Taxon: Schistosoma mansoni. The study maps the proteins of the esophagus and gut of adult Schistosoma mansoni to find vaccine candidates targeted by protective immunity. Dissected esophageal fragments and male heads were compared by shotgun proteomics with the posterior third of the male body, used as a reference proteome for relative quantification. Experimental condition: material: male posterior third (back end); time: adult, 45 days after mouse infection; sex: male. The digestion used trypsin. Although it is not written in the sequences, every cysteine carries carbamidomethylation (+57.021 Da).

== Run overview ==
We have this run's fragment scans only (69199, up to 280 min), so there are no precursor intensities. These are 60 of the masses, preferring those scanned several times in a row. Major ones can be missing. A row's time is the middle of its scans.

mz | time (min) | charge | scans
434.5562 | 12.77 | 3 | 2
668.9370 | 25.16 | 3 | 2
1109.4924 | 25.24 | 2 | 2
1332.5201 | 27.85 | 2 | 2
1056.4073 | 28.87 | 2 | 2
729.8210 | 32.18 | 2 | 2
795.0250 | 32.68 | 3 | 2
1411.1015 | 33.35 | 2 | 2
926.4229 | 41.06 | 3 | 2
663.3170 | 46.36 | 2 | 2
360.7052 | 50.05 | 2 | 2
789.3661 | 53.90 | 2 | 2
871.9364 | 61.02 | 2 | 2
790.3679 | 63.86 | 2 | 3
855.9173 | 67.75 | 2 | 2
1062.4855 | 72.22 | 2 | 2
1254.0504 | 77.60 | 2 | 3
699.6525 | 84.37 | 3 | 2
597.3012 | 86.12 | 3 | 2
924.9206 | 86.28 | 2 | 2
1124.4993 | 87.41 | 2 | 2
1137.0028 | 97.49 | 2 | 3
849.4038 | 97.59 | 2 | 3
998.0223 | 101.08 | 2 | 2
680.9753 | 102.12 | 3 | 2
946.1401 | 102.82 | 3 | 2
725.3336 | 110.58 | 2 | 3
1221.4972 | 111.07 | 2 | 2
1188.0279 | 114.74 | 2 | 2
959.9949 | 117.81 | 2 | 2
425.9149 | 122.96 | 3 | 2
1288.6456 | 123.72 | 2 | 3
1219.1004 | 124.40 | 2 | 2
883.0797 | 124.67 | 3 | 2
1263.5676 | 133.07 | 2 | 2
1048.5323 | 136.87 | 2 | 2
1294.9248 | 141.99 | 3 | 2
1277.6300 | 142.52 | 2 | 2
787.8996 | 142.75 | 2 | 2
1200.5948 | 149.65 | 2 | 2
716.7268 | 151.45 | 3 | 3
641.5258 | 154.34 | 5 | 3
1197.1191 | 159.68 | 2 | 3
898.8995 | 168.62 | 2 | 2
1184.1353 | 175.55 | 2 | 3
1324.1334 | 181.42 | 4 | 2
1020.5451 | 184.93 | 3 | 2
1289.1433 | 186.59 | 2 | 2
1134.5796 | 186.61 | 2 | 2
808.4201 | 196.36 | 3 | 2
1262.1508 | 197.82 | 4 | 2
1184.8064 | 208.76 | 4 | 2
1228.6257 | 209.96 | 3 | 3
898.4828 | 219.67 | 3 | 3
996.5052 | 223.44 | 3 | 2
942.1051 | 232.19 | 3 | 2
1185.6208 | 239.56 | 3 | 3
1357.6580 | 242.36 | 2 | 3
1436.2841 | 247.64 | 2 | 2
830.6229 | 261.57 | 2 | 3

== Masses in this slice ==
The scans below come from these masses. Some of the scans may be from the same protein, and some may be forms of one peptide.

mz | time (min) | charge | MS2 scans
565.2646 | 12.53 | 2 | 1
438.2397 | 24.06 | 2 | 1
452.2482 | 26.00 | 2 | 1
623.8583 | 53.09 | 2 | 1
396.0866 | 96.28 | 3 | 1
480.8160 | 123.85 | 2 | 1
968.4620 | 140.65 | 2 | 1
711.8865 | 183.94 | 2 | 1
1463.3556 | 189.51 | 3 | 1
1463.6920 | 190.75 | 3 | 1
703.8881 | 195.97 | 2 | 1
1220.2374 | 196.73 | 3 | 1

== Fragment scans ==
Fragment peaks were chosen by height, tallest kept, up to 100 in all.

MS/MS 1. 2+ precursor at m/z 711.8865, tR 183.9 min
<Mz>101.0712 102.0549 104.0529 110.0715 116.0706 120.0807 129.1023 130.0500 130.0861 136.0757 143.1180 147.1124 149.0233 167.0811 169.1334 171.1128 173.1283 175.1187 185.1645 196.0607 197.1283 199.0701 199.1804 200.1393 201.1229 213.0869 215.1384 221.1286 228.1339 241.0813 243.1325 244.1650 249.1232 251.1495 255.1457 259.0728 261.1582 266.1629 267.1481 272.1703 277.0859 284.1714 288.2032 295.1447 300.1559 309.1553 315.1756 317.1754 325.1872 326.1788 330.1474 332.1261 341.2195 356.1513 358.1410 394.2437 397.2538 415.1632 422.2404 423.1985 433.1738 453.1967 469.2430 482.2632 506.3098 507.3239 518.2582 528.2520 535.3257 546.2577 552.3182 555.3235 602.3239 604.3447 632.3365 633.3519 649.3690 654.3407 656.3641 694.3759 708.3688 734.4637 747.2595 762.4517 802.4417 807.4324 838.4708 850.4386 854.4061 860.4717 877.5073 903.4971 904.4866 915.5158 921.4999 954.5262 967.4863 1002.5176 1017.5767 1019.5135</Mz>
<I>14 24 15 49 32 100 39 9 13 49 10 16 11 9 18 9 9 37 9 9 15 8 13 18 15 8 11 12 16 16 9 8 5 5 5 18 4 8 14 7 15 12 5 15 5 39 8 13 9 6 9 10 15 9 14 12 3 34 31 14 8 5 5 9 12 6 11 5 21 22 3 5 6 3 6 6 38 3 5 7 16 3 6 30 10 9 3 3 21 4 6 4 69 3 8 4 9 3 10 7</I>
Best hit: EM(ox)VGLPPNLLNLP 99%
From: Short chain dehydrogenase,putative (A0A3Q0KIE2)
Ion assignments: y1 at 116.0706 | y8 at 877.5073 | b2 at 277.0859 | b4 at 433.1738 | b5 at 546.2577 | b8 at 854.4061 | b9 at 967.4863 | y3-H2O at 325.1872 | y8-NH3 at 860.4717 | b2-CH4SO at 213.0869 | b2-H2O at 259.0728 | b3-H2O at 358.1410 | b4-H2O at 415.1632 | b5-CH4SO at 482.2632 | b5-H2O at 528.2520 | b9-CH4SO at 903.4971 | a1 at 102.0549 | Imm-M at 104.0529

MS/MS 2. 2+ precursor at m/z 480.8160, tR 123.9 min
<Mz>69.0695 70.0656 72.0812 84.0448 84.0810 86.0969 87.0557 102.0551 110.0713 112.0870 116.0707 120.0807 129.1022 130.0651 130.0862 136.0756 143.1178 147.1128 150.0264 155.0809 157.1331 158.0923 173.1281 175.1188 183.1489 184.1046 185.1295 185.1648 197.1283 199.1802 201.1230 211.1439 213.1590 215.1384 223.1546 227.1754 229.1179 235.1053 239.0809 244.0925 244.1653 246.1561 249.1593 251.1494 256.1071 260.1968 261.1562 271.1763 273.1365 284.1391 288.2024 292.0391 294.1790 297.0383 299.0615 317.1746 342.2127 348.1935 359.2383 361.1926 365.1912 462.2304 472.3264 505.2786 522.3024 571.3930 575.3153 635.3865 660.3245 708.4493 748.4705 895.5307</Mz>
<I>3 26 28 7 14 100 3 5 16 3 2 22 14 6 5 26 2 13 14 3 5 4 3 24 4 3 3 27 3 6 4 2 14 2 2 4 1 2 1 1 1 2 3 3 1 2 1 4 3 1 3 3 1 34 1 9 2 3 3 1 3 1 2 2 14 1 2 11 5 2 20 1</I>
Best hit: LVLLYALR 99%
From: Vacuolar protein sorting-associated, putative (C4QPU2)
Ion assignments: y1 at 175.1188 | y2 at 288.2024 | y3 at 359.2383 | y4 at 522.3024 | y5 at 635.3865 | y6 at 748.4705 | b2 at 213.1590 | y1-NH3 at 158.0923 | y2-NH3 at 271.1763 | y3-NH3 at 342.2127 | y4-NH3 at 505.2786 | a2 at 185.1648 | int AL-CO at 157.1331 | int AL at 185.1295 | int LL-CO at 199.1802 | int LL at 227.1754 | int YA at 235.1053 | int LYA at 348.1935 | Imm-V at 72.0812 | Imm-L/I at 86.0969 | Imm-R-NH3 at 112.0870 | Imm-Y at 136.0756

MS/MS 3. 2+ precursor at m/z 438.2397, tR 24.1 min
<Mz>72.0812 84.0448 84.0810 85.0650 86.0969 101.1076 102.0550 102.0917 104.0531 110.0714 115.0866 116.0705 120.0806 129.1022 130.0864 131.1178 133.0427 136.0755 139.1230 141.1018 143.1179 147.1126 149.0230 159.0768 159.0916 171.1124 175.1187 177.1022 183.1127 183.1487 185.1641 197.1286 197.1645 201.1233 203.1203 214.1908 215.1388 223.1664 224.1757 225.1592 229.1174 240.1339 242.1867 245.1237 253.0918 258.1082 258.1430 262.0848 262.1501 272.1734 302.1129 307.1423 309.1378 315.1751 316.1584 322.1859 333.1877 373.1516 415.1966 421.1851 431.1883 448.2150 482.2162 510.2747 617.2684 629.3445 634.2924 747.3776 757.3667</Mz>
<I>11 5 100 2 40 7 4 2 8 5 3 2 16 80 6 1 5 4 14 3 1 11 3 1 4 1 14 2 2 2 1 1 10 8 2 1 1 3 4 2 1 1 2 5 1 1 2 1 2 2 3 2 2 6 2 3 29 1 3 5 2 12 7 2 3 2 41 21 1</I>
Best hit: KLWDASR 99%
From: Short chain dehydrogenase,putative (A0A3Q0KIE2)
Ion assignments: y1 at 175.1187 | y2 at 262.1501 | y3 at 333.1877 | y4 at 448.2150 | y5 at 634.2924 | y6 at 747.3776 | b2 at 242.1867 | y2-NH3 at 245.1237 | y3-H2O at 315.1751 | y3-NH3 at 316.1584 | y4-NH3 at 431.1883 | y5-NH3 at 617.2684 | y5-NH3²⁺ at 309.1378 | b2-H2O at 224.1757 | b2-NH3 at 225.1592 | a1 at 101.1076 | a2 at 214.1908 | int WDA at 373.1516 | int LWD at 415.1966 | Imm-K-NH3 at 84.0810 | Imm-L/I at 86.0969 | Imm-W at 159.0916

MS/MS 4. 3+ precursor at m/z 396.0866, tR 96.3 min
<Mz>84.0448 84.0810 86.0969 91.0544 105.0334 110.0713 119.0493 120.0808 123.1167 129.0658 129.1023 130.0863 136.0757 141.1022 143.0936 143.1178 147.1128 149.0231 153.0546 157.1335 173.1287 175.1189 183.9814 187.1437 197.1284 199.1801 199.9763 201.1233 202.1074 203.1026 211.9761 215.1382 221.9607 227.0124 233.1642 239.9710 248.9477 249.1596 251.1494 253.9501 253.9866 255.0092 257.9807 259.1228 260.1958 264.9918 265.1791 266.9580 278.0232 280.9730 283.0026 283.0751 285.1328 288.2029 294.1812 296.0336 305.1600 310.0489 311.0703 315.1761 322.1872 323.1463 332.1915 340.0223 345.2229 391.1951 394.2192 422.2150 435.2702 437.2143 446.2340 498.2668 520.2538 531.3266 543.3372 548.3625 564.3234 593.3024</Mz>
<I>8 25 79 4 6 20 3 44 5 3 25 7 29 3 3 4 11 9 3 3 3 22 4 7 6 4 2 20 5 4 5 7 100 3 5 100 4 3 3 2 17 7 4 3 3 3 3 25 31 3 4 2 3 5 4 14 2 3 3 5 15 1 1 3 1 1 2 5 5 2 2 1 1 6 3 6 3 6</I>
Best hit: no reliable match

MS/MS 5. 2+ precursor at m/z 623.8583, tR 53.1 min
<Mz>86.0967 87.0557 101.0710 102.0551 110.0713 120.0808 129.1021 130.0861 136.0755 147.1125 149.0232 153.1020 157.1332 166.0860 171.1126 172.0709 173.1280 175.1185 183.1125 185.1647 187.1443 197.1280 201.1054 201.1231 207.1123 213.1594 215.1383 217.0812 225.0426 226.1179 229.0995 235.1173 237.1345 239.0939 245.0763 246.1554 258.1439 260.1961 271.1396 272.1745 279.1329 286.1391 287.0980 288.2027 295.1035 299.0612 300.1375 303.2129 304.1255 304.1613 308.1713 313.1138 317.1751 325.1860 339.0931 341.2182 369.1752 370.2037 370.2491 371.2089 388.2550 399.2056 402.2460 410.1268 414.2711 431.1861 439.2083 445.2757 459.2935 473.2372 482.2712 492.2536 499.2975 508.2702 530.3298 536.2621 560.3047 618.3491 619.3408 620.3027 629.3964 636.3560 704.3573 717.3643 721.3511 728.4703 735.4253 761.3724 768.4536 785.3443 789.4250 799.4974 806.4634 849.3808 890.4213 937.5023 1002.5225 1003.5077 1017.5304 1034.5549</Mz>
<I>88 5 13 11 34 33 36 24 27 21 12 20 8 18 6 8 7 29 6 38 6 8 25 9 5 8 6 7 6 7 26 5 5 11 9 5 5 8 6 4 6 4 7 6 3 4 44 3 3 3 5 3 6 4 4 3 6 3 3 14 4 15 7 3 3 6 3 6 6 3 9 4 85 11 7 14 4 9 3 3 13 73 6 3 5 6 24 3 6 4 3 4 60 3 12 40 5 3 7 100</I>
Best hit: VIPMAVHPGAVR 99%
From: Short chain dehydrogenase,putative (A0A3Q0KIE2)
Ion assignments: y1 at 175.1185 | y4 at 402.2460 | y5 at 499.2975 | y6 at 636.3560 | y7 at 735.4253 | y8 at 806.4634 | y9 at 937.5023 | y10 at 1034.5549 | b2 at 213.1594 | y5-NH3 at 482.2712 | y10-NH3 at 1017.5304 | a2 at 185.1647 | int AV at 171.1126 | int PM-CO at 201.1054 | int PGA at 226.1179 | int PM at 229.0995 | int HP at 235.1173 | int VH at 237.1345 | int PMA at 300.1375 | int AVH at 308.1713 | int PGAV at 325.1860 | int PMAV at 399.2056 | int MAVH at 439.2083 | int PMAVH at 536.2621 | Imm-L/I at 86.0967 | Imm-H at 110.0713
Probably mixed in: GNDCAVVAAQLK (2+, m/z 623.32): y1 at 147.1125 | b2 at 172.0709 | y2 at 260.1961 | b3 at 287.0980 | y3 at 388.2550 | y4 at 459.2935 | y5 at 530.3298 | y6 at 629.3964 | y7 at 728.4703 | y8 at 799.4974

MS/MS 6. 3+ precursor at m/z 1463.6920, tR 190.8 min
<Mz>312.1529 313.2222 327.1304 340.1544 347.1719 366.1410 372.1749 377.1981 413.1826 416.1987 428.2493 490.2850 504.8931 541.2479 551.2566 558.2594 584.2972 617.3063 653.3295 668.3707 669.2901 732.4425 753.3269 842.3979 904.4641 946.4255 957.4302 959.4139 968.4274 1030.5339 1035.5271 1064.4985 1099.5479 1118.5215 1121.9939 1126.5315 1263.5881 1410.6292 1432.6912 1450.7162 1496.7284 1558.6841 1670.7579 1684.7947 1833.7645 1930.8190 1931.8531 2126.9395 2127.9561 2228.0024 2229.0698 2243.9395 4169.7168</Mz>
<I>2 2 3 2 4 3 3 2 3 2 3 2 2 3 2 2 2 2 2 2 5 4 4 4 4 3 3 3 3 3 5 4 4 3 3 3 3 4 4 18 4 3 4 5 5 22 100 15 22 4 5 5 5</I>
Best hit: AVGISPWEGAQTALYCTLINDPVPGGYYSNCEREELTEK picked at isotope +1 55%
From: Short chain dehydrogenase,putative (A0A3Q0KIE2), if the peptide is right
Ion assignments: y3 at 377.1981 | y4 at 490.2850 | y7 at 904.4641 | y16 at 1931.8531 | y18 at 2127.9561 | y18²⁺ at 1064.4985 | y19²⁺ at 1121.9939 | b5 at 428.2493 | y16-H2O²⁺ at 957.4302 | int DPV at 312.1529 | int YY at 327.1304 | int EEL at 372.1749 | int PWE at 413.1826

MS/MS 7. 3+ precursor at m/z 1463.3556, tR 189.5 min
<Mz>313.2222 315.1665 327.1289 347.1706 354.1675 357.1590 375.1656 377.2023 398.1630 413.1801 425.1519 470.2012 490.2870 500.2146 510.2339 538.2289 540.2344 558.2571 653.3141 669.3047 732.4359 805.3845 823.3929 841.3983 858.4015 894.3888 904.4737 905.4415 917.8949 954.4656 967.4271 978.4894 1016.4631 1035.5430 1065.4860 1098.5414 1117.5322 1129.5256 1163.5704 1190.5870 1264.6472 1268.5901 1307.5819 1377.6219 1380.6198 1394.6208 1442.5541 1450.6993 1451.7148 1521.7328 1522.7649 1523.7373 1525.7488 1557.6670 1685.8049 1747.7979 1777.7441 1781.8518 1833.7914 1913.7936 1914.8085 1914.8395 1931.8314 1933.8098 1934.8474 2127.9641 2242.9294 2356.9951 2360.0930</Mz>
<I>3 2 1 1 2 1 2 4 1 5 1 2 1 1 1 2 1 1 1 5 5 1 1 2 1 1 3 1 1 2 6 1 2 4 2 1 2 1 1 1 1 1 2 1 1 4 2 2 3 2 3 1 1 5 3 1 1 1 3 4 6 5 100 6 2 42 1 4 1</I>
Best hit: AVGISPWEGAQTALYCTLINDPVPGGYYSNCEREELTEK 90%
From: Short chain dehydrogenase,putative (A0A3Q0KIE2)
Ion assignments: y3 at 377.2023 | y4 at 490.2870 | y7 at 904.4737 | y10 at 1307.5819 | y11 at 1394.6208 | y12 at 1557.6670 | y14 at 1777.7441 | y15²⁺ at 917.8949 | y16 at 1931.8314 | y18 at 2127.9641 | y20 at 2356.9951 | y11-NH3 at 1377.6219 | y16-NH3 at 1914.8085 | int NDP at 327.1289 | int CTL-H2O at 357.1590 | int CTL at 375.1656 | int PWE at 413.1801 | int PWEG at 470.2012 | int SPWE at 500.2146 | int LYCT at 538.2289

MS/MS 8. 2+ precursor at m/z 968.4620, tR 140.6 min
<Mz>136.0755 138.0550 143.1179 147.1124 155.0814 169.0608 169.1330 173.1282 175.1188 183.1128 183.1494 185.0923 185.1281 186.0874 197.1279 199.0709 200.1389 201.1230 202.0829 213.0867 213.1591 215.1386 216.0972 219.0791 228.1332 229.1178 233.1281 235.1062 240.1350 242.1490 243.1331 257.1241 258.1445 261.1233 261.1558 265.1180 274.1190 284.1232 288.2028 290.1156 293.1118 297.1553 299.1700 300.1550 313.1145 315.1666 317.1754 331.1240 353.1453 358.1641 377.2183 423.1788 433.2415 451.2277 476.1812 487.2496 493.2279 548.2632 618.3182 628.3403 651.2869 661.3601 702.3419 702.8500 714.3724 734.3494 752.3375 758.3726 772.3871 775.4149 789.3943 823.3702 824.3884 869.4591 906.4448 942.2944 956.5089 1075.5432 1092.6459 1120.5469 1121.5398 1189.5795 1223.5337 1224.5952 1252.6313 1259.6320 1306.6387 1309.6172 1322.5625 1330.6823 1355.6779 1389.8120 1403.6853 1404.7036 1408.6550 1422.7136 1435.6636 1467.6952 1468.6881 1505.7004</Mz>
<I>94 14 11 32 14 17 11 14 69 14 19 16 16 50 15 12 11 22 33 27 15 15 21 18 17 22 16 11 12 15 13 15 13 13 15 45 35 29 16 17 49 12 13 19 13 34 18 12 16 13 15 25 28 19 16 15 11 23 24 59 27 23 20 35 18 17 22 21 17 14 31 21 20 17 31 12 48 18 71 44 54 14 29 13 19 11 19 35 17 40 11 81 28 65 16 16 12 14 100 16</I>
Best hit: GQLPDASFPSLATGTCWK 90%
From: Vacuolar protein sorting-associated, putative (C4QPU2)
Ion assignments: y1 at 147.1124 | y3 at 493.2279 | y5 at 651.2869 | y6 at 752.3375 | y7 at 823.3702 | y10 at 1120.5469 | b2 at 186.0874 | b3 at 299.1700 | y13-NH3 at 1408.6550 | b2-NH3 at 169.0608

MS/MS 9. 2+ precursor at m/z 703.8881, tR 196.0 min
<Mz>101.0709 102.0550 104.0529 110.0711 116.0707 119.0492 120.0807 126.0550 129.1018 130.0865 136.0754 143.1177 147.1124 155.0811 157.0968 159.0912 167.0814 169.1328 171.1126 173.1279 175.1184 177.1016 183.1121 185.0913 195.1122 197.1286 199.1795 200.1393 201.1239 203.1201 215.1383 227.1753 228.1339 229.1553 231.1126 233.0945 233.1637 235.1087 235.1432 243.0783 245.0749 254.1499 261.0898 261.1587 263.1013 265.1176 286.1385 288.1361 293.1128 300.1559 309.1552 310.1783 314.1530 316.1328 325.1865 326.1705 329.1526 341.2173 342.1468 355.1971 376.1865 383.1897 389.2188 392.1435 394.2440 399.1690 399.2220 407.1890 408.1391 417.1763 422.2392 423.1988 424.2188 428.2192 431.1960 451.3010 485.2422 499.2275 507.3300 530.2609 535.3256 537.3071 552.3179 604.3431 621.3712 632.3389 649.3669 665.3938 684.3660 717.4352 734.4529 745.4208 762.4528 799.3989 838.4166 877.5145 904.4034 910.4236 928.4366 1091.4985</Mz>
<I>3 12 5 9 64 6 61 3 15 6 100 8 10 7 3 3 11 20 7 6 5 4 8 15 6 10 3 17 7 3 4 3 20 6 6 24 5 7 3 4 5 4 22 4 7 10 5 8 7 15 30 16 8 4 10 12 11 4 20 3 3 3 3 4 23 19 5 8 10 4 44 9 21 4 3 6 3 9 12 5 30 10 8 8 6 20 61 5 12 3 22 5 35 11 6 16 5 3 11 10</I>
Against scan 1, the neutral mass is about 16.00 Da lighter. The peaks in common include scan 1's y1 and y8. Moved by the same mass: scan 1's b2 to 261.0898, b4 to 417.1763, b5 to 530.2609, b8 to 838.4166.
Best hit: EMVGLPPNLLNLP 99%
From: Short chain dehydrogenase,putative (A0A3Q0KIE2)
Ion assignments: y1 at 116.0707 | y2 at 229.1553 | y8 at 877.5145 | b2 at 261.0898 | b4 at 417.1763 | b5 at 530.2609 | b8 at 838.4166 | y3-H2O at 325.1865 | y3-NH3 at 326.1705 | b2-H2O at 243.0783 | b3-H2O at 342.1468 | b4-H2O at 399.1690 | a1 at 102.0550 | a2 at 233.0945 | Imm-M at 104.0529

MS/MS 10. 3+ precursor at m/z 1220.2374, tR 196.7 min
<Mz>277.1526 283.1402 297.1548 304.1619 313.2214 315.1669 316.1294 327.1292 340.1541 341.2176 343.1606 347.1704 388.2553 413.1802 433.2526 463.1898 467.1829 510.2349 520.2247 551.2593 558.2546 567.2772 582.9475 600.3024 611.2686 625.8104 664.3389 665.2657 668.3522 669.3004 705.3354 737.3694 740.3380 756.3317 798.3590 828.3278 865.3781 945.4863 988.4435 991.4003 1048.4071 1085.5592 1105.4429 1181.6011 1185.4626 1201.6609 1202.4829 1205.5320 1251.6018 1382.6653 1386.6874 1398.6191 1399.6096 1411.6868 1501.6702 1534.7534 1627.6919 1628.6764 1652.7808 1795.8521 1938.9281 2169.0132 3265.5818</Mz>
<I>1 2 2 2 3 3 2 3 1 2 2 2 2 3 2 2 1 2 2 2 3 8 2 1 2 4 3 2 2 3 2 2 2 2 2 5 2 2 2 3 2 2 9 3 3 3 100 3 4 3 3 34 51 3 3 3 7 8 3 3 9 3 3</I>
Compared with scan 7, the neutral mass is about 729.35 Da lighter. Shifted by that mass: scan 7's y11 to 665.2657 (y5 here), y12 to 828.3278 (y6 here), y14 to 1048.4071 (y8 here), y16 to 1202.4829 (y10 here), y18 to 1398.6191 (y12 here).
Best hit: AVGISPWEGAQTALYCTLINDPVPGGYYSNCER 90%
From: Short chain dehydrogenase,putative (A0A3Q0KIE2)
Ion assignments: y2 at 304.1619 | y5 at 665.2657 | y6 at 828.3278 | y7 at 991.4003 | y8 at 1048.4071 | y9 at 1105.4429 | y10 at 1202.4829 | y12 at 1398.6191 | y14 at 1627.6919 | b4 at 341.2176 | y10-NH3 at 1185.4626 | b13-NH3 at 1251.6018 | a4 at 313.2214 | int LY at 277.1526 | int WE at 316.1294 | int NDP at 327.1292 | int IND at 343.1606 | int PWE at 413.1802 | int PWEGAQ at 669.3004

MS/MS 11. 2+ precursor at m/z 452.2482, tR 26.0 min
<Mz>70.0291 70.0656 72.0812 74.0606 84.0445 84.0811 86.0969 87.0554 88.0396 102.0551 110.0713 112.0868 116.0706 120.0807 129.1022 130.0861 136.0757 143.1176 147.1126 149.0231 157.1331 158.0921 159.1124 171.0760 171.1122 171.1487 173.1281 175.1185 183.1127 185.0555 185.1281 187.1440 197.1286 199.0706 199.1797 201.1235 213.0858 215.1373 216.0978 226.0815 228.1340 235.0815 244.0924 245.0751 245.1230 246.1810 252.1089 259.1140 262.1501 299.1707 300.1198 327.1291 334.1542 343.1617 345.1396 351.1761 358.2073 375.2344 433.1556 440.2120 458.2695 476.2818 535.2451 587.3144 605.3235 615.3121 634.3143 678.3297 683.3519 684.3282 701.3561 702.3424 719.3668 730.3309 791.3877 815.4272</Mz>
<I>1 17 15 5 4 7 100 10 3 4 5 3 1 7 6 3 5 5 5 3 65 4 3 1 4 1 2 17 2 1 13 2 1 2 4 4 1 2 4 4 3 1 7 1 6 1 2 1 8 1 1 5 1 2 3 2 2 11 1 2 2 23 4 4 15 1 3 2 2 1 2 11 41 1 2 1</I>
Best hit: ALNETLSR 99%
From: Short chain dehydrogenase,putative (A0A3Q0KIE2)
Ion assignments: y1 at 175.1185 | y2 at 262.1501 | y3 at 375.2344 | y4 at 476.2818 | y5 at 605.3235 | y6 at 719.3668 | b2 at 185.1281 | b3 at 299.1707 | y1-NH3 at 158.0921 | y2-NH3 at 245.1230 | y3-NH3 at 358.2073 | y4-H2O at 458.2695 | y5-H2O at 587.3144 | y6-H2O at 701.3561 | y6-NH3 at 702.3424 | y7-NH3 at 815.4272 | a2 at 157.1331 | int LS-CO at 173.1281 | int LS-H2O at 183.1127 | int TL-CO at 187.1440 | int TL-H2O at 197.1286 | int LS at 201.1235 | int TL at 215.1373 | int NE-CO at 216.0978 | int NE-H2O at 226.0815 | int LN at 228.1340 | int NE at 244.0924 | int NET-H2O at 327.1291 | int NET at 345.1396 | Imm-T at 74.0606 | Imm-E-H2O at 84.0445 | Imm-L/I at 86.0969 | Imm-N at 87.0554 | Imm-E at 102.0551 | Imm-R-NH3 at 112.0868

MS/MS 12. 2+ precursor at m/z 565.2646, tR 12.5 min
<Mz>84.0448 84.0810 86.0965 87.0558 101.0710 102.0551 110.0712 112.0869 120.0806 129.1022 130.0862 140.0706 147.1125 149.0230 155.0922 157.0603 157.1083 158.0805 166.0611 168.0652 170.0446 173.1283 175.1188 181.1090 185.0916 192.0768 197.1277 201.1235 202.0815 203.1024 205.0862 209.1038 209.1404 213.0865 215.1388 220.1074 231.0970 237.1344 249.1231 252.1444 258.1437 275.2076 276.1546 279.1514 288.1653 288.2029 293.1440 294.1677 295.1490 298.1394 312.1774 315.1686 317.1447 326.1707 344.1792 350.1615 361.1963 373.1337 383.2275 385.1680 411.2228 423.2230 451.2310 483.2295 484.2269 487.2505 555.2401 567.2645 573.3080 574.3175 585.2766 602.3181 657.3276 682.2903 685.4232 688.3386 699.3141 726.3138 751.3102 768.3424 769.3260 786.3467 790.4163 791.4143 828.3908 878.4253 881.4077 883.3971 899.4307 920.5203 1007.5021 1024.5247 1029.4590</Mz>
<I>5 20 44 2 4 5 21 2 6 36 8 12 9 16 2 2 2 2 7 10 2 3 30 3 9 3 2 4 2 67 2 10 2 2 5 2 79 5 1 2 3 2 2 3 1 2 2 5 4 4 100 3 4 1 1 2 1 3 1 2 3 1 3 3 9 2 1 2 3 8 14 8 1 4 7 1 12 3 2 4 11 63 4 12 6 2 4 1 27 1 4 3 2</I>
Best hit: TEISNTGDHR 99%
From: Short chain dehydrogenase,putative (A0A3Q0KIE2)
Ion assignments: y1 at 175.1188 | y2 at 312.1774 | y4 at 484.2269 | y5 at 585.2766 | y6 at 699.3141 | y6²⁺ at 350.1615 | y7 at 786.3467 | y8 at 899.4307 | b2 at 231.0970 | b3 at 344.1792 | y1-H2O at 157.1083 | y2-H2O at 294.1677 | y2-NH3 at 295.1490 | y5-H2O at 567.2645 | y6-NH3 at 682.2903 | y7-H2O at 768.3424 | y7-NH3 at 769.3260 | y7-NH3²⁺ at 385.1680 | b2-H2O at 213.0865 | b3-H2O at 326.1707 | a2 at 203.1024 | int IS-CO at 173.1283 | int IS at 201.1235 | int SN at 202.0815 | int ISN at 315.1686 | Imm-E-H2O at 84.0448 | Imm-L/I at 86.0965 | Imm-N at 87.0558 | Imm-E at 102.0551 | Imm-H at 110.0712 | Imm-R-NH3 at 112.0869

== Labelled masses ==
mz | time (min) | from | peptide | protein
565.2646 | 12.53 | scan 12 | TEISNTGDHR | Short chain dehydrogenase,putative (A0A3Q0KIE2)
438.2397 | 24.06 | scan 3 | KLWDASR | Short chain dehydrogenase,putative (A0A3Q0KIE2)
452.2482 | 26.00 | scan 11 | ALNETLSR | Short chain dehydrogenase,putative (A0A3Q0KIE2)
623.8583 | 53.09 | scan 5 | VIPMAVHPGAVR | Short chain dehydrogenase,putative (A0A3Q0KIE2)
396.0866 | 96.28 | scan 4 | unknown | -
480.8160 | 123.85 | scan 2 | LVLLYALR | Vacuolar protein sorting-associated, putative (C4QPU2)
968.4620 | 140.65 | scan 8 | GQLPDASFPSLATGTCWK | Vacuolar protein sorting-associated, putative (C4QPU2)
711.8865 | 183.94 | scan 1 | EM(ox)VGLPPNLLNLP | Short chain dehydrogenase,putative (A0A3Q0KIE2)
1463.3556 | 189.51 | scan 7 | AVGISPWEGAQTALYCTLINDPVPGGYYSNCEREELTEK | Short chain dehydrogenase,putative (A0A3Q0KIE2)
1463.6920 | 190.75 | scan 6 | AVGISPWEGAQTALYCTLINDPVPGGYYSNCEREELTEK picked at isotope +1 (uncertain) | Short chain dehydrogenase,putative (A0A3Q0KIE2), if the peptide is right
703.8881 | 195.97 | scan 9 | EMVGLPPNLLNLP | Short chain dehydrogenase,putative (A0A3Q0KIE2)
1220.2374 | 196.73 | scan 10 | AVGISPWEGAQTALYCTLINDPVPGGYYSNCER | Short chain dehydrogenase,putative (A0A3Q0KIE2)

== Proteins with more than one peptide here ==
- Scans 1, 3, 5, 7, 9, 10, 11 and 12: 7 peptides of Short chain dehydrogenase,putative (A0A3Q0KIE2). These scans cover residues 228-249 and 256-322 of its 322 residues. Scan 6 may belong here too.
- Scans 2 and 8: 2 peptides of Vacuolar protein sorting-associated, putative (C4QPU2). These scans cover residues 388-395 and 502-519 of its 611 residues.